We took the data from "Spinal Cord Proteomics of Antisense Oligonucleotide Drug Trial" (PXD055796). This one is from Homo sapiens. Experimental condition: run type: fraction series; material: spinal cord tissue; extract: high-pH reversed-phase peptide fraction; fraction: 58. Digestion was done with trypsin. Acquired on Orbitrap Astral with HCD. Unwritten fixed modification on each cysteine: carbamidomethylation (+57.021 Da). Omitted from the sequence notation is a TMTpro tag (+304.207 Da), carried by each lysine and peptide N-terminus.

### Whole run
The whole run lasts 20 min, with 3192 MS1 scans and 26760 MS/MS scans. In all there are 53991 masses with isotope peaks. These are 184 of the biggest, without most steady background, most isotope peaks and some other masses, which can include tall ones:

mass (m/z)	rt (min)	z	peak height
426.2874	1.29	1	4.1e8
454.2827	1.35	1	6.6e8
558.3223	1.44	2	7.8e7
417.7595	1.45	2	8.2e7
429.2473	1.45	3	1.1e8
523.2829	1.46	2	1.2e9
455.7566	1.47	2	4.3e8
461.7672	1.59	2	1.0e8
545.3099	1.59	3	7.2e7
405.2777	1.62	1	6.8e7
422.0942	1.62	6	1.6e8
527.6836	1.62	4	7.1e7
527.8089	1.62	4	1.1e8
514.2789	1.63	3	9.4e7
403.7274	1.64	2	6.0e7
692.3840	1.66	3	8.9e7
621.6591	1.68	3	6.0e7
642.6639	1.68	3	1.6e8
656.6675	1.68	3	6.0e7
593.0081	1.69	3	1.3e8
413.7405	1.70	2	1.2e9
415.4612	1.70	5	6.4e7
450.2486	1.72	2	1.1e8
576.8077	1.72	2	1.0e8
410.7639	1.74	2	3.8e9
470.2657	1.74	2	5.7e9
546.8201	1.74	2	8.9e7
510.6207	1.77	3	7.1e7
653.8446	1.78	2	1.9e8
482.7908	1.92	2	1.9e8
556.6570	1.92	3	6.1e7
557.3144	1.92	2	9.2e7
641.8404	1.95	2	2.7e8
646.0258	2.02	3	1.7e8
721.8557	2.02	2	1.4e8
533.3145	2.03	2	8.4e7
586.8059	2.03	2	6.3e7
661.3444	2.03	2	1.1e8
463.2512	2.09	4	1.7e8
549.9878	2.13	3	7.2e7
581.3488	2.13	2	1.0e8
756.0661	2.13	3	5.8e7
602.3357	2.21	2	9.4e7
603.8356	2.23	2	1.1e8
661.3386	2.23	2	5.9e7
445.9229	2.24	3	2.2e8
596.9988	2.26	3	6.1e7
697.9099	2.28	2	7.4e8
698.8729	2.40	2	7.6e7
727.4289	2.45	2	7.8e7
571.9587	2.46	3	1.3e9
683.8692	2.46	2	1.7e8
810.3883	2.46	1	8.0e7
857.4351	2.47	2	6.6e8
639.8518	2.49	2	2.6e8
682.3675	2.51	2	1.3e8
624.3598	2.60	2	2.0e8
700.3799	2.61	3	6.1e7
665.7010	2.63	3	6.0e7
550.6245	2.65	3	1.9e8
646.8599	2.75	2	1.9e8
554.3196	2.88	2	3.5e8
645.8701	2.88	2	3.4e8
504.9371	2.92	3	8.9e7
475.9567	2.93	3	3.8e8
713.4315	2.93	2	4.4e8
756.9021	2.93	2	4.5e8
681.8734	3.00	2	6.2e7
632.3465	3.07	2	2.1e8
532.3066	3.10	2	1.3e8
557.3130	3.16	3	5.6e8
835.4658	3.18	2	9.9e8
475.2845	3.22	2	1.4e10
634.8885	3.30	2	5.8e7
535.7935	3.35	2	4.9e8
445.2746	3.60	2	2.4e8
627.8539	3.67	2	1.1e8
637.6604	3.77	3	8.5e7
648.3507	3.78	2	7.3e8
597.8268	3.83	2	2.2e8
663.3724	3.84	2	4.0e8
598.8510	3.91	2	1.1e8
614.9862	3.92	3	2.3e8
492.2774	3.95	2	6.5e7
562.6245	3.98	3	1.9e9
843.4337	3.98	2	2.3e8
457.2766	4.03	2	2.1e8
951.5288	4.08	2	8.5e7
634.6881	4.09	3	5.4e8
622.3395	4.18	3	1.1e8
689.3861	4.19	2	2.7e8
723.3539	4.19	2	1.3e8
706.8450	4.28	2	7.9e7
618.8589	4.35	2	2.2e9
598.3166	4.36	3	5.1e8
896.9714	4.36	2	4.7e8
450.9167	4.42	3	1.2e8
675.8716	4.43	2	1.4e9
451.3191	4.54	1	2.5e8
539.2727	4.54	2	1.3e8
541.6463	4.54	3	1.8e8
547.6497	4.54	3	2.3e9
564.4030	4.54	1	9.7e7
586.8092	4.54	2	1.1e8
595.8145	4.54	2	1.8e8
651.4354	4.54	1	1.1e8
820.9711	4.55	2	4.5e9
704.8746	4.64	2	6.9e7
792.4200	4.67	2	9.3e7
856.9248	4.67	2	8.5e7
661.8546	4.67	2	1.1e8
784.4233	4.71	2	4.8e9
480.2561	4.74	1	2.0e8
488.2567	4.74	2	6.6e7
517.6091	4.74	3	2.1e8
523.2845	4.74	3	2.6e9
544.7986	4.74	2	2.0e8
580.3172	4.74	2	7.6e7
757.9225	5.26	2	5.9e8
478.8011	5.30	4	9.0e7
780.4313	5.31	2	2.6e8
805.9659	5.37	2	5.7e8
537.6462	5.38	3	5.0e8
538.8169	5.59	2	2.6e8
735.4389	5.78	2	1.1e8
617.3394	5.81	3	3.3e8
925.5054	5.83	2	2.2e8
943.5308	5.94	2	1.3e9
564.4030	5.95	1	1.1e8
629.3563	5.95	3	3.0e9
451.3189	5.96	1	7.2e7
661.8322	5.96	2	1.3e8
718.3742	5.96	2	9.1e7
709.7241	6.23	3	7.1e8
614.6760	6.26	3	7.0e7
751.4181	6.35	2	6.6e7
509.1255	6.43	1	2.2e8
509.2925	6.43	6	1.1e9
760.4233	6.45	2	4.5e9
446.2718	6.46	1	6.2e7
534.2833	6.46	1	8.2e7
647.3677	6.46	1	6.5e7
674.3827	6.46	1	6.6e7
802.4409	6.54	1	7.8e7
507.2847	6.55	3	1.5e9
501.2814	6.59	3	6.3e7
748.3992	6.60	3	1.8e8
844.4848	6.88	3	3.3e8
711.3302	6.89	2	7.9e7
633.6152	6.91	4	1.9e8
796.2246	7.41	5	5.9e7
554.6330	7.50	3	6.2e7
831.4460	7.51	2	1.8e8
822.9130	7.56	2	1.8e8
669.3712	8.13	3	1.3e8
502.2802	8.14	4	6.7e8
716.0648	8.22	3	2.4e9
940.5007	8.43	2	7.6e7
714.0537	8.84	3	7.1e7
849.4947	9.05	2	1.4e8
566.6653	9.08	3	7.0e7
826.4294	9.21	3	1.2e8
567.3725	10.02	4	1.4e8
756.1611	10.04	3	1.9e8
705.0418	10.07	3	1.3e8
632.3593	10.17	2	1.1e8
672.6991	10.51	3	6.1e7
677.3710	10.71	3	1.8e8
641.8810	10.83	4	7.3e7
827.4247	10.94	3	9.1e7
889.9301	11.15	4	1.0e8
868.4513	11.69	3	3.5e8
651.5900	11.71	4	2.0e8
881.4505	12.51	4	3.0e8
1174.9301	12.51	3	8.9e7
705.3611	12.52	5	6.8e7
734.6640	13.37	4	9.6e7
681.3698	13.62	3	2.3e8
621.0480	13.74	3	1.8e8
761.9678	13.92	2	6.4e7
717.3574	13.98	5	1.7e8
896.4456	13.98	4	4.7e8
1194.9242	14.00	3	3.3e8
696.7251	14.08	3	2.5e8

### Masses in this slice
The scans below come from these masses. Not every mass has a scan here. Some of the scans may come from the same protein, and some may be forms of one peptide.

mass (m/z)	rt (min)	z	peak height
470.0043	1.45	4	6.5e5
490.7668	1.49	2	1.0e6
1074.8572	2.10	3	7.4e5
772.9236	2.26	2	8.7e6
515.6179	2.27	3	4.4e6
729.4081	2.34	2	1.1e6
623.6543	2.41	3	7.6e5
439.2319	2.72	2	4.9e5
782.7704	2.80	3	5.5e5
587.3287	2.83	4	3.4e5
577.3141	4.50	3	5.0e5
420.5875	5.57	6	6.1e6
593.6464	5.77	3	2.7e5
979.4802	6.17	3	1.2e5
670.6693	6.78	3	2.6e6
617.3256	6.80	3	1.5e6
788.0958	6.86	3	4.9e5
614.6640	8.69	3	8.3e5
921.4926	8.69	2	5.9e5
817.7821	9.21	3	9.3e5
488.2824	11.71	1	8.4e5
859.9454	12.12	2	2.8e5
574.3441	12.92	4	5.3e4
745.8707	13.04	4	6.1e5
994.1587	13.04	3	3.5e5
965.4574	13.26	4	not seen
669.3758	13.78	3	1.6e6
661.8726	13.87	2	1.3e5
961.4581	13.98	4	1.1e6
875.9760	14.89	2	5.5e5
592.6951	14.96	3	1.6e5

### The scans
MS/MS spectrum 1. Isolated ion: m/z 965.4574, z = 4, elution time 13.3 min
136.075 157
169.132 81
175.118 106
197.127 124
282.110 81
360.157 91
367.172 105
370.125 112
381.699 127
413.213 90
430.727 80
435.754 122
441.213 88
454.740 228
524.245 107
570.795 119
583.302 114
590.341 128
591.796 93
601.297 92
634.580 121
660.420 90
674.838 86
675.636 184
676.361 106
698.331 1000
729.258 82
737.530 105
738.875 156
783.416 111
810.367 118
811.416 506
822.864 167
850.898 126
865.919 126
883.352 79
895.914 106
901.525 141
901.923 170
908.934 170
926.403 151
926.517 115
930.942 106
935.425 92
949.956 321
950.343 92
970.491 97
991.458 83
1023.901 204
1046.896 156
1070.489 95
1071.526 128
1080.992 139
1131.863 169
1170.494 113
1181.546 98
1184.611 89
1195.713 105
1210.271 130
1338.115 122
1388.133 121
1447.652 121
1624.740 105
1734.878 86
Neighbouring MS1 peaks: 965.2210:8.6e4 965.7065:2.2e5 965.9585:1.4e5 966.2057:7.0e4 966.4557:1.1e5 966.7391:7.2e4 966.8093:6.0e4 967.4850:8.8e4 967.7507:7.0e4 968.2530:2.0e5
Matched peaks: 175.118 is y1 +R, 1338.115 is y23^2, 1071.526 is b7, 1184.611 is b8 +L, 136.075 is Y immonium
Match: STETGQYLAM(+15.99)DTDGLLYGSQTPNEECLFLER
Confidence in the match: 0.60
Source protein: Fibroblast growth factor 1 (FGF1, P05230), if the peptide is right

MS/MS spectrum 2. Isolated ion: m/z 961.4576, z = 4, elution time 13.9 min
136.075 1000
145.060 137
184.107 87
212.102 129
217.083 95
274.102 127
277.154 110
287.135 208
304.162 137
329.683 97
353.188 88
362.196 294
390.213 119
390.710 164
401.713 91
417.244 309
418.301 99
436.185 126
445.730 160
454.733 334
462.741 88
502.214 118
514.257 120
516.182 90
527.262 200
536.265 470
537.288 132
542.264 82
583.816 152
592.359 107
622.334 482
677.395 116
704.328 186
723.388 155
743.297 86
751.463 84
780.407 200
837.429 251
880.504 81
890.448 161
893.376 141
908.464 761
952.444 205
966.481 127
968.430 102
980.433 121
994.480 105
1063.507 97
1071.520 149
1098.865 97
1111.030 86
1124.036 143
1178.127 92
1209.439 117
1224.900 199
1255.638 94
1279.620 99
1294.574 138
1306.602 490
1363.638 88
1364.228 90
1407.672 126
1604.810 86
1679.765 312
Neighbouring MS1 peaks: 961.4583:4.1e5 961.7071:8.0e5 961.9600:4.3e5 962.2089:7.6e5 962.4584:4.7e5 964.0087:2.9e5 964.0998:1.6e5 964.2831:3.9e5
Matched peaks: 304.162 is y2 +ER, 417.244 is y3 +L, 677.395 is y5 +LF, 837.429 is y6 +C, 966.481 is y7 +E, 1306.602 is y10 +PNE, 1407.672 is y11 +T, 704.328 is y11^2, 1679.765 is y14 +GSQ, 1063.507 is y18^2, 1294.574 is y22^2, 622.334 is b3 +STE, 723.388 is b4 +T, 780.407 is b5 +G, 908.464 is b6 +Q, 1071.520 is b7 +Y, 1255.638 is b9 +LA, 287.135 is y2-NH3, 890.448 is b6-H2O, 145.060 is int(GS), 184.107 is int(PN-CO), 212.102 is int(PN), 217.083 is int(DT), 274.102 is int(TDG), 277.154 is int(YL), 743.297 is int(PNEECL), 136.075 is Y immonium
Match: STETGQYLAMDTDGLLYGSQTPNEECLFLER
Confidence in the match: 0.99
Source protein: Fibroblast growth factor 1 (FGF1, P05230)

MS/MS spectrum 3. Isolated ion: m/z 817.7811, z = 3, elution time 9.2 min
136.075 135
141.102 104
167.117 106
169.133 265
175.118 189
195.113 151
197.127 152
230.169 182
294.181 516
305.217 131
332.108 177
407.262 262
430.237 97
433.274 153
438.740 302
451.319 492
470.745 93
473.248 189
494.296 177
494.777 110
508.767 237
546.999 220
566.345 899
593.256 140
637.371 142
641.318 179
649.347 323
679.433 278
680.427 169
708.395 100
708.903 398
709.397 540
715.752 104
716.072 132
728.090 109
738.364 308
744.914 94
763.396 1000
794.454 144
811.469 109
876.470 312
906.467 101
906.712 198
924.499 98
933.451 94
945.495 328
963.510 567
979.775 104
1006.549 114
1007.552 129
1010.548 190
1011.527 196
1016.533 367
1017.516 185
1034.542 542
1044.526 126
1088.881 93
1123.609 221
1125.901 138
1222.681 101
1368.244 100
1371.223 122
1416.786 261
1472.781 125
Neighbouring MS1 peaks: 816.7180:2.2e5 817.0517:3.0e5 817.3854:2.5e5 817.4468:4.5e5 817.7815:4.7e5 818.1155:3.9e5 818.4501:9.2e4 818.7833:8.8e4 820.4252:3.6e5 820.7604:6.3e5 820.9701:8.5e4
Matched peaks: 451.319 is y1 +K, 566.345 is y2 +D, 679.433 is y3 +I, 794.454 is y4 +D, 1010.548 is y6 +SE, 1123.609 is y7 +L, 1222.681 is y8 +V, 1416.786 is y10 +PP, 708.903 is y10^2, 433.274 is b1 +Q, 649.347 is b3 +SE, 763.396 is b4 +N, 876.470 is b5 +I, 963.510 is b6 +S, 1034.542 is b7 +A, 906.467 is y5-NH3, 945.495 is b6-H2O, 1016.533 is b7-H2O, 1017.516 is b7-NH3, 1006.549 is a7, 167.117 is int(PP-CO), 169.133 is int(PV-CO), 195.113 is int(PP), 197.127 is int(PV), 294.181 is int(PPV), 332.108 is int(SED), 407.262 is int(PPVL), 494.296 is int(PPVLS), 641.318 is int(PVLSED), 1007.552 is a7 isotope
Match: QSENISAPPVLSEDIDK picked at isotope +1
Confidence in the match: 0.99
Source protein: DmX-like protein 2 (DMXL2, Q8TDJ6)

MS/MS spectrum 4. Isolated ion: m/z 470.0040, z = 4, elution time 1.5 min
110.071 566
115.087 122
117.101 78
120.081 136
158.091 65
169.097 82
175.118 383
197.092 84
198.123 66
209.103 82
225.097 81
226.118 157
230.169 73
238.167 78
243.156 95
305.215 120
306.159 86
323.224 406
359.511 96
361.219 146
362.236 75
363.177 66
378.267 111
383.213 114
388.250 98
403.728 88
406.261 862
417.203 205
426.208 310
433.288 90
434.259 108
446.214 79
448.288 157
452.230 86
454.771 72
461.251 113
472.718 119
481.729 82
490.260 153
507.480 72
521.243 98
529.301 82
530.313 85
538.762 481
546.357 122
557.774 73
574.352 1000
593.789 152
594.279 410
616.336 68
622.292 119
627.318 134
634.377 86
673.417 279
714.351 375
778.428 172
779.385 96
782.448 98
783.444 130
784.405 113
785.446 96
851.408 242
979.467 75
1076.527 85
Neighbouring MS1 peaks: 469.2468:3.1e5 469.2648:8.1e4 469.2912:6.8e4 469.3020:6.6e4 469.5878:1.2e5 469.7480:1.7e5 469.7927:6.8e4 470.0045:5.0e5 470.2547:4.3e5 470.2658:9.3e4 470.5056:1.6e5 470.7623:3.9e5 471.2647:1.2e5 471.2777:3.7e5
Matched peaks: 175.118 is y1 +R, 361.219 is y3 +SV, 490.260 is y4 +E, 627.318 is y5 +H, 714.351 is y6 +S, 851.408 is y7 +H, 426.208 is y7^2, 979.467 is y8 +Q, 1076.527 is y9 +P, 538.762 is y9^2, 359.511 is y9^3, 406.261 is b1 +T, 574.352 is b3 +PA, 673.417 is b4 +V, 158.091 is y1-NH3, 417.203 is y7-H2O^2, 481.729 is y8-NH3^2, 593.789 is y10-H2O^2, 594.279 is y10-NH3^2, 378.267 is a1, 546.357 is a3, 169.097 is int(PA), 198.123 is int(QP-CO), 225.097 is int(HS), 226.118 is int(QP), 363.177 is int(PQH), 110.071 is H immonium, 305.215 is whole tag
Match: TPAVQPQHSHESVR
Confidence in the match: 0.99
Source protein: Protein FAM131B (FAM131B, Q86XD5)

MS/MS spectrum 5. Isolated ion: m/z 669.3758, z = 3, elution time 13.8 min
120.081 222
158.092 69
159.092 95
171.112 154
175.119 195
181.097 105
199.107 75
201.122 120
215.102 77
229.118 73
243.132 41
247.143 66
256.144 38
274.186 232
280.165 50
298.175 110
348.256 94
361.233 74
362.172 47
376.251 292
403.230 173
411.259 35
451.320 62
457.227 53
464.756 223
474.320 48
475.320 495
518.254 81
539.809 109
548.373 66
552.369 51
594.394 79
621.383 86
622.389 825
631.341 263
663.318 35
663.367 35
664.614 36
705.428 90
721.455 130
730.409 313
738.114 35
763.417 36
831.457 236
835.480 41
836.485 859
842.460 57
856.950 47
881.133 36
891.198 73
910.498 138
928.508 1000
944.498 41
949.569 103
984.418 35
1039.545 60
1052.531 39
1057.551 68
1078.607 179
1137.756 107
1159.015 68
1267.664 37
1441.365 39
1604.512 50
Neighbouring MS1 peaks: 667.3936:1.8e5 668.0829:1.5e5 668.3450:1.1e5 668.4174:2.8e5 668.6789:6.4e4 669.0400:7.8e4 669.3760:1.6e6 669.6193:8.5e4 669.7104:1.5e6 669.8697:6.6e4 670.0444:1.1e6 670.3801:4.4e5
Matched peaks: 175.119 is y1 +R, 274.186 is y2 +V, 403.230 is y3 +E, 518.254 is y4 +D, 631.341 is y5 +I, 730.409 is y6 +V, 831.457 is y7 +T, 928.508 is y8 +P, 464.756 is y8^2, 1057.551 is y9 +E, 376.251 is b1 +A, 475.320 is b2 +V, 622.389 is b3 +F, 721.455 is b4 +V, 836.485 is b5 +D, 949.569 is b6 +L, 1078.607 is b7 +E, 158.092 is y1-NH3, 910.498 is y8-H2O, 1039.545 is y9-H2O, 1267.664 is y11-H2O, 348.256 is a1, 594.394 is a3, 663.367 is precursor-H2O^3, 171.112 is int(PT-CO), 181.097 is int(PT-H2O), 199.107 is int(PT), 201.122 is int(TV), 215.102 is int(VD), 229.118 is int(DL), 243.132 is int(LE), 247.143 is int(VF), 280.165 is int(PTV-H2O), 298.175 is int(PTV), 362.172 is int(FVD), 411.259 is int(PTVI), 457.227 is int(VDLE), 120.081 is F immonium
Match: AVFVDLEPTVIDEVR
Confidence in the match: 0.99
Source protein: Tubulin alpha-1A chain (TUBA1A, Q71U36) (or a close relative)

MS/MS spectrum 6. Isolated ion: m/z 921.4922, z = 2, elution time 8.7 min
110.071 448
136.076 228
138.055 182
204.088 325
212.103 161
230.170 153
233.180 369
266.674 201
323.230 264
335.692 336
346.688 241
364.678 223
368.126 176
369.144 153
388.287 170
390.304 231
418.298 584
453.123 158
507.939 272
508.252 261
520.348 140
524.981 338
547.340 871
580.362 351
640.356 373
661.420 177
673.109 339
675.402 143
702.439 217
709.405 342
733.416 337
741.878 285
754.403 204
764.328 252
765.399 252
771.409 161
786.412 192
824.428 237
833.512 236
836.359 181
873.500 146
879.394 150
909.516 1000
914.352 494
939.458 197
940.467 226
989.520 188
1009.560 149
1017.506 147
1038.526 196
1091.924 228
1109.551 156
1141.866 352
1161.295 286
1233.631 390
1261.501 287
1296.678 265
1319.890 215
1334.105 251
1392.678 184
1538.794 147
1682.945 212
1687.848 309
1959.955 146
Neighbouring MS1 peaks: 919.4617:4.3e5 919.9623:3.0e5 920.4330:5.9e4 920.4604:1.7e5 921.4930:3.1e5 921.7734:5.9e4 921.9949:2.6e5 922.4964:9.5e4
Matched peaks: 580.362 is y2 +EK, 709.405 is y3 +E, 824.428 is y4 +D, 939.458 is y5 +D, 1038.526 is y6 +V, 418.298 is b1 +L, 547.340 is b2 +E, 733.416 is b3 +W, 390.304 is a1, 940.467 is y5 isotope
Match: LEWAVDDEEK
Confidence in the match: 0.99
Source protein: PH and SEC7 domain-containing protein 3 (PSD3, Q9NYI0)

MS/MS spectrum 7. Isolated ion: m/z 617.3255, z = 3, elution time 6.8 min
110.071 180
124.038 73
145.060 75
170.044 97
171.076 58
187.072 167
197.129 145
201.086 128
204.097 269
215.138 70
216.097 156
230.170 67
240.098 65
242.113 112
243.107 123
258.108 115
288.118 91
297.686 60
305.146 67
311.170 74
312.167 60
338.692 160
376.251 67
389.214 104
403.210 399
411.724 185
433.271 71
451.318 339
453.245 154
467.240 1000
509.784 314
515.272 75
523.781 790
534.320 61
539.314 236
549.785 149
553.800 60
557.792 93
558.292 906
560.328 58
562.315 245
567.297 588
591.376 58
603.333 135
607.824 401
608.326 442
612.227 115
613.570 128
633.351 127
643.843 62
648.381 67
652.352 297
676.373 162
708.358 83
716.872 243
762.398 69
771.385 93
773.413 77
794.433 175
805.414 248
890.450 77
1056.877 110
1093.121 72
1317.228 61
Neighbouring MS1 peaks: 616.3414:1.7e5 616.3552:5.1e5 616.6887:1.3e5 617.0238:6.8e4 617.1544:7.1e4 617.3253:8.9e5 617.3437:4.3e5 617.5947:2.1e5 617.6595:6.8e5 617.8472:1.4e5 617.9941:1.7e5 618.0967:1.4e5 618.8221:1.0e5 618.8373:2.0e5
Matched peaks: 204.097 is y2 +NA, 305.146 is y3 +T, 376.251 is b1 +A, 539.314 is b2 +Y, 676.373 is b3 +H, 338.692 is b3^2, 805.414 is b4 +E, 403.210 is b4^2, 467.240 is b5^2 +Q, 523.781 is b6^2 +L, 567.297 is b7^2 +S, 652.352 is b9^2 +VA, 716.872 is b10^2 +E, 773.413 is b11^2 +I, 187.072 is y2-NH3, 288.118 is y3-NH3, 515.272 is b6-NH3^2, 558.292 is b7-H2O^2, 607.824 is b8-H2O^2, 643.843 is b9-NH3^2, 708.358 is b10-NH3^2, 648.381 is a3, 197.129 is int(IT-H2O), 201.086 is int(AE), 215.138 is int(IT), 216.097 is int(TN), 240.098 is int(EQ-H2O), 258.108 is int(EQ), 110.071 is H immonium, 608.326 is b8-H2O^2 isotope
Match: AYHEQLSVAEITNA
Confidence in the match: 0.99
Source protein: Tubulin alpha-1A chain (TUBA1A, Q71U36) (or a close relative)

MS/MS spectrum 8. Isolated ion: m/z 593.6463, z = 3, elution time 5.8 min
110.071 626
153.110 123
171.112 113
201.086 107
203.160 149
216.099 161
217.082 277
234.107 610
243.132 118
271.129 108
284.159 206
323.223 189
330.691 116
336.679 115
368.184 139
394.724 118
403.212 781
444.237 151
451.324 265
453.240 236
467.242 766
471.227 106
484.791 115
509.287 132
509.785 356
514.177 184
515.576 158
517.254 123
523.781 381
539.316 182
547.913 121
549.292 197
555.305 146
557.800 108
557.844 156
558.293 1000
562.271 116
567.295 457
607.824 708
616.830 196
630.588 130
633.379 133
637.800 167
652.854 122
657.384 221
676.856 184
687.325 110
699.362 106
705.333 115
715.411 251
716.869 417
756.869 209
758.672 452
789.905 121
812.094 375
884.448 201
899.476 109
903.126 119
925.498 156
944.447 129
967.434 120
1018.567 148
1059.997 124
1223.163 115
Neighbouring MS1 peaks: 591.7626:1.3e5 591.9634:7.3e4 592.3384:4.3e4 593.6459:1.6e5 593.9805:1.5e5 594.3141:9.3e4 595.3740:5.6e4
Against scan 7, this peptide measures about 71.04 Da lighter. Recurring here: that scan's b2, b4^2, b5^2, b6^2, b7^2 and b10^2. Moved by the same mass, divided by the ion's charge: scan 7's b9^2 to 616.830 (b8^2 here), y3 to 234.107 (y2 here).
Matched peaks: 234.107 is y2 +TN, 539.316 is b2 +AY, 403.212 is b4^2 +HE, 467.242 is b5^2 +Q, 523.781 is b6^2 +L, 567.295 is b7^2 +S, 616.830 is b8^2 +V, 716.869 is b10^2 +AE, 216.099 is y2-H2O, 217.082 is y2-NH3, 558.293 is b7-H2O^2, 607.824 is b8-H2O^2, 171.112 is int(VA), 201.086 is int(AE), 243.132 is int(EI), 110.071 is H immonium
Match: AYHEQLSVAEITN
Confidence in the match: 0.99
Source protein: Tubulin alpha-1A chain (TUBA1A, Q71U36) (or a close relative)

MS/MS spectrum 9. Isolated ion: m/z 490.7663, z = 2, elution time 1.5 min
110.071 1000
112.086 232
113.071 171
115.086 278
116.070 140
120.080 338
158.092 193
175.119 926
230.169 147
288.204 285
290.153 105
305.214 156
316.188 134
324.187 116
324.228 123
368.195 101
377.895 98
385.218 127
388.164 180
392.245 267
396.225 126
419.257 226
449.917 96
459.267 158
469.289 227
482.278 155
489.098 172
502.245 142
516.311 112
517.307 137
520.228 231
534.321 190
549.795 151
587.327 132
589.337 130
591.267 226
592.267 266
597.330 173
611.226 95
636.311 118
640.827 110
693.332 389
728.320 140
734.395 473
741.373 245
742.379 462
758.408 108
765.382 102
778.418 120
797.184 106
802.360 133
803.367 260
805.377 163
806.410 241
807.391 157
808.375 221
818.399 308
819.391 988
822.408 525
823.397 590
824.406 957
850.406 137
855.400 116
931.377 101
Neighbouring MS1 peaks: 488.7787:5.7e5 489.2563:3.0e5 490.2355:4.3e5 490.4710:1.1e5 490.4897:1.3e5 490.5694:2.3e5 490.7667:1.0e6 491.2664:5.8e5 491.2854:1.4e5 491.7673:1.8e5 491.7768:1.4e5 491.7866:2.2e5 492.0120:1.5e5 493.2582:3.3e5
Matched peaks: 175.119 is y1 +R, 288.204 is y2 +L, 459.267 is y5 +GGG, 636.311 is b4, 693.332 is b5 +G, 806.410 is b6 +L, 158.092 is y1-NH3, 385.218 is y4-NH3, 778.418 is a6, 112.086 is R-NH3 immonium, 305.214 is whole tag
Match: CGGGGLR
Confidence in the match: 0.95
Source protein: Oxygen-dependent coproporphyrinogen-III oxidase, mitochondrial (CPOX, P36551)

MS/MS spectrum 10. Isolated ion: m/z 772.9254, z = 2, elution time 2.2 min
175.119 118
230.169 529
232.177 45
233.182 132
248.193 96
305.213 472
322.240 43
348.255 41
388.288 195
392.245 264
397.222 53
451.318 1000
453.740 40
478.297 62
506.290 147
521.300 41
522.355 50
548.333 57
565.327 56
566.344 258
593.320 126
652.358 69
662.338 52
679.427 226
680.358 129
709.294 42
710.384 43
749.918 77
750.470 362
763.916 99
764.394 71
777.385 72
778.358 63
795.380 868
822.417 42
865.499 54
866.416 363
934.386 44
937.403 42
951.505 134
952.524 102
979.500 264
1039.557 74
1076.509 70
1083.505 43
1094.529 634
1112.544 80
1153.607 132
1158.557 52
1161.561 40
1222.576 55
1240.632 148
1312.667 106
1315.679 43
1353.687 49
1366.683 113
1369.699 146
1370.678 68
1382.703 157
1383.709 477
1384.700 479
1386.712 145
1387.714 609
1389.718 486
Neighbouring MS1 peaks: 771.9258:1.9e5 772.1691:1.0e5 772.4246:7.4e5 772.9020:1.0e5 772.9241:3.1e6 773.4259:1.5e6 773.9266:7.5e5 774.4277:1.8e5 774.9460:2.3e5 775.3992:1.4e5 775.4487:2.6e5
Matched peaks: 451.318 is y1 +K, 566.344 is y2 +D, 679.427 is y3 +L, 750.470 is y4 +A, 865.499 is y5 +D, 952.524 is y6 +S, 1039.557 is y7 +S, 1153.607 is y8 +N, 392.245 is b1 +S, 506.290 is b2 +N, 593.320 is b3 +S, 680.358 is b4 +S, 795.380 is b5 +D, 866.416 is b6 +A, 979.500 is b7 +L, 1094.529 is b8 +D, 548.333 is y2-H2O, 662.338 is b4-H2O, 778.358 is b5-NH3, 1076.509 is b8-H2O, 478.297 is a2, 565.327 is a3, 652.358 is a4, 951.505 is a7, 763.916 is precursor-H2O^2, 305.213 is whole tag
Match: SNSSDALDK
Confidence in the match: 0.99
Source protein: Heat shock protein HSP 90-alpha (HSP90AA1, P07900) (or a close relative)

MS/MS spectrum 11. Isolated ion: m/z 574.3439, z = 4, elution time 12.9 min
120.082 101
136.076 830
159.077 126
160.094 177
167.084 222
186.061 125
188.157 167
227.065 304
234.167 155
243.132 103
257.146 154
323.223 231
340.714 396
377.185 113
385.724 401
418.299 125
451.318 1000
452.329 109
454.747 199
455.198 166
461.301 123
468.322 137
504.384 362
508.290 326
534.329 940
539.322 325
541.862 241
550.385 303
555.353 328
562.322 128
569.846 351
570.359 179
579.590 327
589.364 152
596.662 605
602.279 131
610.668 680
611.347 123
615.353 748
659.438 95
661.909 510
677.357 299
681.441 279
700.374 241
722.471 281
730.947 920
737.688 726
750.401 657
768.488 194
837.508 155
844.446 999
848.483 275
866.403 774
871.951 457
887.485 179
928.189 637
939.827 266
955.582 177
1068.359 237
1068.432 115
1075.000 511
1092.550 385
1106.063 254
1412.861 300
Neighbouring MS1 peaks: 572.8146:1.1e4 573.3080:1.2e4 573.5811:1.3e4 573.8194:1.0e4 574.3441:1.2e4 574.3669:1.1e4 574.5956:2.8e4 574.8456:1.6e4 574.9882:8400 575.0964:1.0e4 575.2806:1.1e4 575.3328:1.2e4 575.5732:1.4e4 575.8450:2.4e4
Matched peaks: 451.318 is y1 +K, 550.385 is y2 +V, 418.299 is b1 +L, 555.353 is b2 +H, 385.724 is b4^2 +NT, 534.329 is b7^2 +IAL, 569.846 is b8^2 +A, 661.909 is b10^2 +AL, 136.076 is Y immonium
Match: LHNTIALAALVYCVK
Confidence in the match: 0.99
Source protein: Transmembrane protein 11, mitochondrial (TMEM11, P17152)

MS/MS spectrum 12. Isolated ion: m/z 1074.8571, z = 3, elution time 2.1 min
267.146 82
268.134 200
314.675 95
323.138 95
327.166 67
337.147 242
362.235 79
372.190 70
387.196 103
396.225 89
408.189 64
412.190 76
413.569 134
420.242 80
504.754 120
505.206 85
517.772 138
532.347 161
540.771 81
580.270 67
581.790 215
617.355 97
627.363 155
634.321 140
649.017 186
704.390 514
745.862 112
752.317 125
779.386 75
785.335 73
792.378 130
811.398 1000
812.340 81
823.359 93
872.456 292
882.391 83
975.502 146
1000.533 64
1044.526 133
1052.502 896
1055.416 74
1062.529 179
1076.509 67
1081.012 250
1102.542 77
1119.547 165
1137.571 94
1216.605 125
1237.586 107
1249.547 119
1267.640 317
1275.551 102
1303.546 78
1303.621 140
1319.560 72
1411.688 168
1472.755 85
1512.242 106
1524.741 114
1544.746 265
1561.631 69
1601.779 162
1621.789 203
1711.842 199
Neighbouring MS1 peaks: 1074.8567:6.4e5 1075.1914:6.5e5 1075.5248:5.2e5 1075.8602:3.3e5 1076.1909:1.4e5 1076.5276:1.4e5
Matched peaks: 627.363 is y6, 872.456 is y9 +GST, 1267.640 is y13, 634.321 is y13^2, 1411.688 is y15 +GS, 1524.741 is y16 +P(+15.99), 1621.789 is y17 +P, 811.398 is y17^2, 1052.502 is y23^2, 1081.012 is y24^2 +G, 1303.621 is y29^2, 362.235 is b1 +G, 617.355 is b4 +PTG, 704.390 is b5 +S, 975.502 is b8 +P(+15.99)GT, 1062.529 is b9 +S, 1119.547 is b10 +G, 1216.605 is b11 +P, 1544.746 is b15, 1601.779 is b16 +G, 540.771 is y11-NH3^2, 1137.571 is y12-NH3, 1044.526 is b9-H2O, 532.347 is a3, 396.225 is int(PQGI)
Match: GPTGSP(+15.99)GTSGPP(+15.99)GSAGPP(+15.99)GSP(+15.99)GPQGSTGPQGIR
Confidence in the match: 0.35
Source protein: Collagen alpha-2(V) chain (COL5A2, P05997), if the peptide is right

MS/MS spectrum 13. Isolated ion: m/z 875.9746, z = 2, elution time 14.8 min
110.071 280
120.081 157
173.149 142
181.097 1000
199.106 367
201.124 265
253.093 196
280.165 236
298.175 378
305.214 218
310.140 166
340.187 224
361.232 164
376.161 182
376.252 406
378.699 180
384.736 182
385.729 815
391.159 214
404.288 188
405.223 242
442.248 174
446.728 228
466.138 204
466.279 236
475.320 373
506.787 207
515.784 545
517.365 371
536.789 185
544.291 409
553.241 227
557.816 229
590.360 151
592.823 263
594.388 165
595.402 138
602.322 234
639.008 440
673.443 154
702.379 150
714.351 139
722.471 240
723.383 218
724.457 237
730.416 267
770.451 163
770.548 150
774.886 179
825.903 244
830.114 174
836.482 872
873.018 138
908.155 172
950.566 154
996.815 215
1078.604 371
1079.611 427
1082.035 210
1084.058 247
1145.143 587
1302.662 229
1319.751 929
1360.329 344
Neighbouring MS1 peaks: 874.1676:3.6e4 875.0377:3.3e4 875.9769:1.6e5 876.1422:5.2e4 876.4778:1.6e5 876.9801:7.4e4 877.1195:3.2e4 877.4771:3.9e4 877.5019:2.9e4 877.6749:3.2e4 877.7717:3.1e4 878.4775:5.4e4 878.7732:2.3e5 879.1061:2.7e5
Matched peaks: 376.252 is b1 +A, 475.320 is b2 +V, 836.482 is b5 +FVD, 1078.604 is b7 +LE, 594.388 is a3, 120.081 is F immonium, 305.214 is whole tag, 1079.611 is b7 isotope
Match: AVFVDLEPTVIDE
Confidence in the match: 0.35
Source protein: Tubulin alpha-1A chain (TUBA1A, Q71U36) (or a close relative), if the peptide is right

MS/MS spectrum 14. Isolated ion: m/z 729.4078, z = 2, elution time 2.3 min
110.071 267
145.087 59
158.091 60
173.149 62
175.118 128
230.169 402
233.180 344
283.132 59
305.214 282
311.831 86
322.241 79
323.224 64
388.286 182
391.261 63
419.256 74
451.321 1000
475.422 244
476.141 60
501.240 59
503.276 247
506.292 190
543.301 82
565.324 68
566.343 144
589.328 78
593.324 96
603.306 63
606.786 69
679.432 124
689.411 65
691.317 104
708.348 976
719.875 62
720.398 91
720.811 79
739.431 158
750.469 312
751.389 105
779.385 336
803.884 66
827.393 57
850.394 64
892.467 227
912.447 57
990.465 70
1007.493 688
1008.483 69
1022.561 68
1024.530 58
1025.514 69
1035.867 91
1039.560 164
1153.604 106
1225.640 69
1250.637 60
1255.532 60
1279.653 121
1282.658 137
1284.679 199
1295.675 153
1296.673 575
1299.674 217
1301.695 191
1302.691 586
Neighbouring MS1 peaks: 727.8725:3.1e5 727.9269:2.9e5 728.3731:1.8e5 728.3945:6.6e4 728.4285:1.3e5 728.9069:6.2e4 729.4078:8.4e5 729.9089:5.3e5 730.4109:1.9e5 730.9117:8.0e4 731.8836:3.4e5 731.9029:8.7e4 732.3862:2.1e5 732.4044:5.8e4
Compared with scan 10, this peptide measures about 87.04 Da lighter. The peaks in common include scan 10's y1, y2, y3, y4 and y7. Moved by the same mass: scan 10's b2 to 419.256 (b1 here), b3 to 506.292 (b2 here), b4 to 593.324 (b3 here), b5 to 708.348 (b4 here), b6 to 779.385 (b5 here).
Matched peaks: 451.321 is y1 +K, 566.343 is y2 +D, 679.432 is y3 +L, 750.469 is y4 +A, 1039.560 is y7 +SSD, 419.256 is b1 +N, 506.292 is b2 +S, 593.324 is b3 +S, 708.348 is b4 +D, 779.385 is b5 +A, 892.467 is b6 +L, 1007.493 is b7 +D, 691.317 is b4-NH3, 990.465 is b7-NH3, 391.261 is a1, 565.324 is a3, 751.389 is a5, 720.398 is precursor-H2O^2, 305.214 is whole tag
Match: NSSDALDK
Confidence in the match: 0.99
Source protein: Heat shock protein HSP 90-alpha (HSP90AA1, P07900) (or a close relative)

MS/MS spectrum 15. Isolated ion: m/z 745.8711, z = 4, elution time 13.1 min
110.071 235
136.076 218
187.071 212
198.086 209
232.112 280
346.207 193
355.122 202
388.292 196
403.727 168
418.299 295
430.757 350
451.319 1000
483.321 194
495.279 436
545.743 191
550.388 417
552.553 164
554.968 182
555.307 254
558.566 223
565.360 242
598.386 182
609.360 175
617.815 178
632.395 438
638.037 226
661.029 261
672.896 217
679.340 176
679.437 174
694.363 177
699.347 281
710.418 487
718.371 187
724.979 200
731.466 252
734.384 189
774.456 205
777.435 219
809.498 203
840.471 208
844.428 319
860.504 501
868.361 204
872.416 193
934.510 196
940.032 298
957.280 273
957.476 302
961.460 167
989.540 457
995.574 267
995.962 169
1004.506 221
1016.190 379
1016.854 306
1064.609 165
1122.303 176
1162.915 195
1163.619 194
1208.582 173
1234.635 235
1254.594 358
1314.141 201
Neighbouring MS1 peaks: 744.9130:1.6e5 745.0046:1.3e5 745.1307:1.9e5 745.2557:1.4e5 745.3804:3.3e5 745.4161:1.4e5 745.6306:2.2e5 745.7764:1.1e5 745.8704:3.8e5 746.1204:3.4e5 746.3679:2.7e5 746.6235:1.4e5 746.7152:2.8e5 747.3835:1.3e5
Matched peaks: 451.319 is y1 +K, 550.388 is y2 +V, 710.418 is y3 +C, 809.498 is y4 +V, 418.299 is b1 +L, 632.395 is b3 +VD, 731.466 is b4 +V, 860.504 is b5 +E, 989.540 is b6 +E, 1234.635 is b8 +MN, 1163.619 is y8-H2O, 136.076 is Y immonium
Match: LVDVEEMNYMAAEGEGEVCVK
Confidence in the match: 0.99
Source protein: Long-chain-fatty-acid--CoA ligase 1 (ACSL1, P33121)

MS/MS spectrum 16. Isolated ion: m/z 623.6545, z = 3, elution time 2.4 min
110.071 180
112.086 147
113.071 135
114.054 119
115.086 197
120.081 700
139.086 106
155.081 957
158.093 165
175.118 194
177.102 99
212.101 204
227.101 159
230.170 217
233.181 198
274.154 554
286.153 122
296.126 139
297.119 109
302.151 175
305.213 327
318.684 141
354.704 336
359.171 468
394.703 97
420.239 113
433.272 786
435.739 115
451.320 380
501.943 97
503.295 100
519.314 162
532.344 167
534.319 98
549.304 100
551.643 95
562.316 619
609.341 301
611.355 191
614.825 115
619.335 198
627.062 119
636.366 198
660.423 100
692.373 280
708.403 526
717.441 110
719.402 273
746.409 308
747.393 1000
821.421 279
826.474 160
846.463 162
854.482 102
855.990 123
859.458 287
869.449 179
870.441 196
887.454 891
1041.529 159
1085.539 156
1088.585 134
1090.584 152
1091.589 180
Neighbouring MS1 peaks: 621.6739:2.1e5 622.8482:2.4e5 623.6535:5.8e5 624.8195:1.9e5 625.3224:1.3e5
Matched peaks: 451.320 is y1 +K, 611.355 is y2 +C, 708.403 is y3 +P, 354.704 is y3^2, 433.272 is b1 +Q, 532.344 is b2 +V, 692.373 is b3 +C, 821.421 is b4 +E, 305.213 is whole tag
Match: QVCEPENPCK
Confidence in the match: 0.99
Source protein: Thrombospondin-2 (THBS2, P35442)

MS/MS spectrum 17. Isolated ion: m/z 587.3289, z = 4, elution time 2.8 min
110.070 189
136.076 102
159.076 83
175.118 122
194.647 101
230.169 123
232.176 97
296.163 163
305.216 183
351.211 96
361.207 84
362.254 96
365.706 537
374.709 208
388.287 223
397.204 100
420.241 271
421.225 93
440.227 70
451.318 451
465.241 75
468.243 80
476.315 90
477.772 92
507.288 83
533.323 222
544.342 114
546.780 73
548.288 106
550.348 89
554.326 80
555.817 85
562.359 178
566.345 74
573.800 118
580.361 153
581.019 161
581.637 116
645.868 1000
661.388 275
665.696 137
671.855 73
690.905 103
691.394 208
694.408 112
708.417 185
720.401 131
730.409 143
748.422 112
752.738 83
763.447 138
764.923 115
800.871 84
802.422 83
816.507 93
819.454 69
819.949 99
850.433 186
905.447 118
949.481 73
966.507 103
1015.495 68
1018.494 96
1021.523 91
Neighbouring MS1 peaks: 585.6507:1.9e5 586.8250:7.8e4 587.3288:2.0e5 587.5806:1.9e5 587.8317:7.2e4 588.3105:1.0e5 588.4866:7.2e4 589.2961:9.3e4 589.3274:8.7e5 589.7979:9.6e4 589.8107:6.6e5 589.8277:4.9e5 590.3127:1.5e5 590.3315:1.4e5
Matched peaks: 451.318 is y1 +K, 580.361 is y2 +E, 708.417 is y3 +Q, 966.507 is y5 +EE, 420.241 is b1 +D, 533.323 is b2 +L, 661.388 is b3 +Q, 748.422 is b4 +S, 819.454 is b5 +A, 690.905 is b7^2 +EK, 819.949 is b9^2 +EE, 562.359 is y2-H2O, 691.394 is y3-NH3, 949.481 is y5-NH3, 730.409 is b4-H2O, 802.422 is b5-NH3, 305.216 is whole tag
Match: DLQSAEKEEQEK
Confidence in the match: 0.99
Source protein: Synaptotagmin-1 (SYT1, P21579)

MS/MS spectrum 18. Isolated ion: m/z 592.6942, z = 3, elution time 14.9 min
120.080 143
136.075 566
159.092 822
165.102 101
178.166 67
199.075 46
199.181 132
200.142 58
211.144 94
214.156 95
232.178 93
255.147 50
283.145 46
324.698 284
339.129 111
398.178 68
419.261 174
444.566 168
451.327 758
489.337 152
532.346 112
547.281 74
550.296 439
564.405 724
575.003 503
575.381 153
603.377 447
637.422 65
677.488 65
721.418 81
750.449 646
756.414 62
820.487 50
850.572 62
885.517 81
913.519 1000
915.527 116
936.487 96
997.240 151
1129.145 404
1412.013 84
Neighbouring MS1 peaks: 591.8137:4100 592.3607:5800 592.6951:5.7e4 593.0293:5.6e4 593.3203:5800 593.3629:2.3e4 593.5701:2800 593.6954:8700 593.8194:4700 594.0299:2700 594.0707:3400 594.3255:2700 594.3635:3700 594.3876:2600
Matched peaks: 451.327 is y1 +K, 564.405 is y2 +L, 677.488 is y3 +I, 419.261 is b1 +N, 532.346 is b2 +L, 603.377 is b3 +A, 750.449 is b4 +F, 913.519 is b5 +Y, 575.381 is a3, 885.517 is a5, 120.080 is F immonium, 136.075 is Y immonium, 159.092 is W immonium
Match: NLAFYWILK
Confidence in the match: 0.99
Source protein: Retinoid-inducible serine carboxypeptidase (SCPEP1, Q9HB40)

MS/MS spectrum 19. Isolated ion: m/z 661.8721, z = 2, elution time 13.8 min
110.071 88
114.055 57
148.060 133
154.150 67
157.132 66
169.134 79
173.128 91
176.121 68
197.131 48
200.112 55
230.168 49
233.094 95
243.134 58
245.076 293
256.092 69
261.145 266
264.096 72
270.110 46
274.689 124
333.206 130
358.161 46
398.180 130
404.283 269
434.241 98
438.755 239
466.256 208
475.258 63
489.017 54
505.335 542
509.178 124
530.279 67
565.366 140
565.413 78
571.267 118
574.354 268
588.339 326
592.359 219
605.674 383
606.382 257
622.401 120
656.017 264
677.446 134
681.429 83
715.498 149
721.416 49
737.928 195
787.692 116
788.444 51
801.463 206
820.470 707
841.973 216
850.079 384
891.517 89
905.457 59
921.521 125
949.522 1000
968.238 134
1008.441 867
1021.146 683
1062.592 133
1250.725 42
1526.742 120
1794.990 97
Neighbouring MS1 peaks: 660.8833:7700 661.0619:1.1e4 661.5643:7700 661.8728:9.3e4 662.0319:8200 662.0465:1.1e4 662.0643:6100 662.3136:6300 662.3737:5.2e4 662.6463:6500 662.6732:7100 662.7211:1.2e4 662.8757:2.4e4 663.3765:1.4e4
Matched peaks: 148.060 is y1 +E, 261.145 is y2 +L, 404.283 is b1 +V, 505.335 is b2 +T, 592.359 is b3 +S, 820.470 is b5 +LD, 949.522 is b6 +E, 1062.592 is b7 +L, 243.134 is y2-H2O, 574.354 is b3-H2O, 921.521 is a6, 358.161 is int(LDE)
Match: VTSLDELLE
Confidence in the match: 0.99
Source protein: Serine/threonine-protein kinase DCLK2 (DCLK2, Q8N568)

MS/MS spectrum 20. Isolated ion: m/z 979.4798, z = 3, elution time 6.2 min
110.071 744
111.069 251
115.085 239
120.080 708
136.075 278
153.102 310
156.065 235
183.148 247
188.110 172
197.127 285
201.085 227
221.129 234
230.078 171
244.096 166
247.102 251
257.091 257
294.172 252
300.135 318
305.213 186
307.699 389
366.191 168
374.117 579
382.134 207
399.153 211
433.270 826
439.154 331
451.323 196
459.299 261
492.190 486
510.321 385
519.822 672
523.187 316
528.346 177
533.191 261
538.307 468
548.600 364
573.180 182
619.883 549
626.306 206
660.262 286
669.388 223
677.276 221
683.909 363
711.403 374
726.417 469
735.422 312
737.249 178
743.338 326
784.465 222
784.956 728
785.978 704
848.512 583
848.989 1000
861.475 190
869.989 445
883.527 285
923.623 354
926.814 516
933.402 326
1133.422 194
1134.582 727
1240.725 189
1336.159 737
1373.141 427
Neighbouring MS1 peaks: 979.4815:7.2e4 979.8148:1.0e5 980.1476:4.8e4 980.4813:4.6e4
Matched peaks: 247.102 is y2 +NN, 923.623 is b3 +KVS, 519.822 is b4^2 +D, 619.883 is b6^2 +VT, 735.422 is b9^2 +SSG, 784.956 is b10^2 +V, 848.989 is b11^2 +Q, 230.078 is y2-NH3, 726.417 is b9-H2O^2, 374.117 is int(DEE), 120.080 is F immonium, 305.213 is whole tag
Match: KVSDVTSSGVQSFDEEEGEANN
Confidence in the match: 0.90
Source protein: Protein FAM131B (FAM131B, Q86XD5)

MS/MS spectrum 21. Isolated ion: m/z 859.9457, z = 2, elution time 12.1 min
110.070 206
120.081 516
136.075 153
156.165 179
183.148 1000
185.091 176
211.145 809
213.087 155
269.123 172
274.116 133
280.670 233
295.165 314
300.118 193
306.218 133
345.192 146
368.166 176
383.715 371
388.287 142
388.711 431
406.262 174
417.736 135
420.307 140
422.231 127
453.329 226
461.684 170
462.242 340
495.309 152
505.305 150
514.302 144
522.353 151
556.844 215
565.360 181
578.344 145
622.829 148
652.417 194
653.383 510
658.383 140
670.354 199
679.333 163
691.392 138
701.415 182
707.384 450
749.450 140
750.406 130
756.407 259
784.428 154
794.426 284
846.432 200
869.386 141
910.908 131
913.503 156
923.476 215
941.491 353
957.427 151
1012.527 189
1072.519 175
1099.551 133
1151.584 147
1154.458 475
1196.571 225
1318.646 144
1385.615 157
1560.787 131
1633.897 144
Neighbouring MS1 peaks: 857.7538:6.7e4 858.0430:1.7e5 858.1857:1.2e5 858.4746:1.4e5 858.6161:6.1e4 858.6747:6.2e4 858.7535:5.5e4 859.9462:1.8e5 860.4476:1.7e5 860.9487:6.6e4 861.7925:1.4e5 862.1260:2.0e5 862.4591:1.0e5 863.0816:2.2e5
Matched peaks: 295.165 is y2 +LY, 505.305 is y4 +PI, 406.262 is b1 +T, 578.344 is b3 +AT, 707.384 is b4 +E, 794.426 is b5 +S, 941.491 is b6 +F, 1012.527 is b7 +A, 1099.551 is b8 +S, 923.476 is b6-H2O, 1196.571 is b9-H2O, 300.118 is int(SDP), 120.081 is F immonium, 136.075 is Y immonium
Match: TATESFASDPILY
Confidence in the match: 0.99
Source protein: Pyruvate kinase PKM (PKM, P14618)

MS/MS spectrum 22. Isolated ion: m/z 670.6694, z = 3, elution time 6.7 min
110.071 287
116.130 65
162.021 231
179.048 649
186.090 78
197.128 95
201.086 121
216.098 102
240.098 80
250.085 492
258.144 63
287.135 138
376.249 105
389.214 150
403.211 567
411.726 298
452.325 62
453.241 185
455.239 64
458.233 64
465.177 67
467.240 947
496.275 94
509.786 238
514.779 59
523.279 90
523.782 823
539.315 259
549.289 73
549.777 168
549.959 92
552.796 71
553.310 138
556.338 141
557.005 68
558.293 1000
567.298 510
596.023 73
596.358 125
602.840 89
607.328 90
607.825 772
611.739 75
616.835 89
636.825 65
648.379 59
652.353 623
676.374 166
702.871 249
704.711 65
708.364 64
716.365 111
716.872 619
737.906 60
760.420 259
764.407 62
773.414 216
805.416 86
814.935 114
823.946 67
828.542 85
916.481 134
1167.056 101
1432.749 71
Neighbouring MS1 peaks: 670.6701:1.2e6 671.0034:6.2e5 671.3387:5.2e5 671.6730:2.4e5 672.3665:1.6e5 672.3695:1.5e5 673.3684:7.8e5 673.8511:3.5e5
Against scan 7, the neutral mass is about 160.03 Da heavier. The two peak together, so the shorter may have broken off the longer in the ion source. Shared peaks include that scan's b4, b4^2, b5^2, b6^2, b7^2, b9^2, b10^2 and b11^2. Moved by the same mass: that scan's y3 to 465.177 (y4 here).
Matched peaks: 179.048 is y1 +C, 250.085 is y2 +A, 465.177 is y4 +TN, 376.249 is b1 +A, 539.315 is b2 +Y, 676.374 is b3 +H, 805.416 is b4 +E, 403.211 is b4^2, 467.240 is b5^2 +Q, 523.782 is b6^2 +L, 567.298 is b7^2 +S, 616.835 is b8^2 +V, 652.353 is b9^2 +A, 1432.749 is b10 +E, 716.872 is b10^2, 773.414 is b11^2 +I, 823.946 is b12^2 +T, 916.481 is b14^2 +NA, 458.233 is b5-H2O^2, 514.779 is b6-H2O^2, 558.293 is b7-H2O^2, 607.825 is b8-H2O^2, 708.364 is b10-NH3^2, 764.407 is b11-H2O^2, 814.935 is b12-H2O^2, 648.379 is a3, 201.086 is int(AE), 216.098 is int(TN), 258.144 is int(SVA), 287.135 is int(TNA), 110.071 is H immonium
Match: AYHEQLSVAEITNAC
Confidence in the match: 0.99
Source protein: Tubulin alpha-1A chain (TUBA1A, Q71U36) (or a close relative)

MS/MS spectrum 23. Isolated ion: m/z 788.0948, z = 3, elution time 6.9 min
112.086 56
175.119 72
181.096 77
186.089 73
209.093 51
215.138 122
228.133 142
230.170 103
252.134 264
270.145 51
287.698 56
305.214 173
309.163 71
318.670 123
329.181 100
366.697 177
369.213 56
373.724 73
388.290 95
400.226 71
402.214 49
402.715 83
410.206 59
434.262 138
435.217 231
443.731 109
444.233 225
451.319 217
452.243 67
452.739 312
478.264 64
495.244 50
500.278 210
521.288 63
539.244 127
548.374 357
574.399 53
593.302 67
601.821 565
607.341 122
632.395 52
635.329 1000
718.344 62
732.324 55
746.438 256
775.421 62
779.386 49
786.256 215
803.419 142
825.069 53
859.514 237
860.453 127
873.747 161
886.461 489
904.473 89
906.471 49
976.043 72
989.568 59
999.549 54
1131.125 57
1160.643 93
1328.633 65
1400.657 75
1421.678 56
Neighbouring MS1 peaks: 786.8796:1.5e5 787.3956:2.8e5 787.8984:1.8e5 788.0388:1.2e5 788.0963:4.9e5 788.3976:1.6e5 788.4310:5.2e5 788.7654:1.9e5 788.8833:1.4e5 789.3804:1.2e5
Matched peaks: 451.319 is y1 +K, 548.374 is y2 +P, 746.438 is y4 +D(-18.01)T, 373.724 is y4^2, 859.514 is y5 +L, 1160.643 is y8 +ATE, 434.262 is b1 +E, 521.288 is b2 +S, 635.329 is b3 +N, 803.419 is b5 +PA, 904.473 is b6 +T, 632.395 is y3-NH3, 886.461 is b6-H2O, 999.549 is b7-H2O, 607.341 is a3, 775.421 is a5, 252.134 is int(PAT-H2O), 270.145 is int(PAT), 329.181 is int(TIN), 305.214 is whole tag
Match: ESNPATINAATELD(-18.01)TPK
Confidence in the match: 0.50
Other contenders: ESNPATINAATELDT(-18.01)PK - 0.35
Localization is not certain.
Source protein: Tenascin (TNC, P24821)

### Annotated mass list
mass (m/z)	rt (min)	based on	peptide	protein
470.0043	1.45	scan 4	TPAVQPQHSHESVR	FAM131B
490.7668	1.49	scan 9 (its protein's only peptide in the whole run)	CGGGGLR	CPOX (rests on one peptide)
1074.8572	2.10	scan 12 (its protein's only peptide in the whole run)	GPTGSP(+15.99)GTSGPP(+15.99)GSAGPP(+15.99)GSP(+15.99)GPQGSTGPQGIR (only a guess)	COL5A2, if the peptide is right (rests on one peptide)
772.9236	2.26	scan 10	SNSSDALDK	HSP90AA1 (or a close relative)
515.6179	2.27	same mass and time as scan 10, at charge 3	SNSSDALDK	HSP90AA1 (or a close relative)
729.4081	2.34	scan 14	NSSDALDK	HSP90AA1 (or a close relative)
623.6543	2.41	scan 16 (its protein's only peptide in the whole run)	QVCEPENPCK	THBS2 (rests on one peptide)
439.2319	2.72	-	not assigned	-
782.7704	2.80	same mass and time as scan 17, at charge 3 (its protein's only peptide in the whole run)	DLQSAEKEEQEK	SYT1 (rests on one peptide)
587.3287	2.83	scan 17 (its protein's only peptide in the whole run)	DLQSAEKEEQEK	SYT1 (rests on one peptide)
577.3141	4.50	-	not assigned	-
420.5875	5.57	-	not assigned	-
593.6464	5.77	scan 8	AYHEQLSVAEITN	TUBA1A (or a close relative)
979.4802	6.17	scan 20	KVSDVTSSGVQSFDEEEGEANN	FAM131B
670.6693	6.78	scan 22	AYHEQLSVAEITNAC	TUBA1A (or a close relative)
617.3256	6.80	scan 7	AYHEQLSVAEITNA	TUBA1A (or a close relative)
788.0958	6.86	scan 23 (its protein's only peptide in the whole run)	ESNPATINAATELD(-18.01)TPK (site uncertain)	TNC (rests on one peptide)
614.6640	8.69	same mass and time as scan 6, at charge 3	LEWAVDDEEK	PSD3
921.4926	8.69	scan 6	LEWAVDDEEK	PSD3
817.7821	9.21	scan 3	QSENISAPPVLSEDIDK picked at isotope +1	DMXL2
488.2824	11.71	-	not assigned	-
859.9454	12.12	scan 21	TATESFASDPILY	PKM
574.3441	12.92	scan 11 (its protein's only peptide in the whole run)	LHNTIALAALVYCVK	TMEM11 (rests on one peptide)
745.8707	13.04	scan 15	LVDVEEMNYMAAEGEGEVCVK	ACSL1
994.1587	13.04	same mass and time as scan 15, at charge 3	LVDVEEMNYMAAEGEGEVCVK	ACSL1
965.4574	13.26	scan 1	STETGQYLAM(+15.99)DTDGLLYGSQTPNEECLFLER (uncertain)	FGF1, if the peptide is right
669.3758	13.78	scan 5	AVFVDLEPTVIDEVR	TUBA1A (or a close relative)
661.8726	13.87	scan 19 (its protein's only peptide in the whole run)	VTSLDELLE	DCLK2 (rests on one peptide)
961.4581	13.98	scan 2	STETGQYLAMDTDGLLYGSQTPNEECLFLER	FGF1
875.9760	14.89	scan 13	AVFVDLEPTVIDE (only a guess)	TUBA1A (or a close relative), if the peptide is right
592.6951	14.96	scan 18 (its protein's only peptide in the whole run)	NLAFYWILK	SCPEP1 (rests on one peptide)

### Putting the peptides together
- Scans 4 and 20: 2 peptides of Protein FAM131B (FAM131B, Q86XD5). These scans cover residues 94-107 and 311-332 of its 332 residues.
- Scans 5, 7, 8 and 22: 4 peptides of Tubulin alpha-1A chain (TUBA1A, Q71U36). These scans cover residues 65-79 and 281-295 of its 451 residues. Each could also come from a close relative. Scan 13 may belong here too.
- Scans 10 and 14: 2 peptides of Heat shock protein HSP 90-alpha (HSP90AA1, P07900). These scans cover residues 50-58 of its 732 residues. Each could also come from a close relative.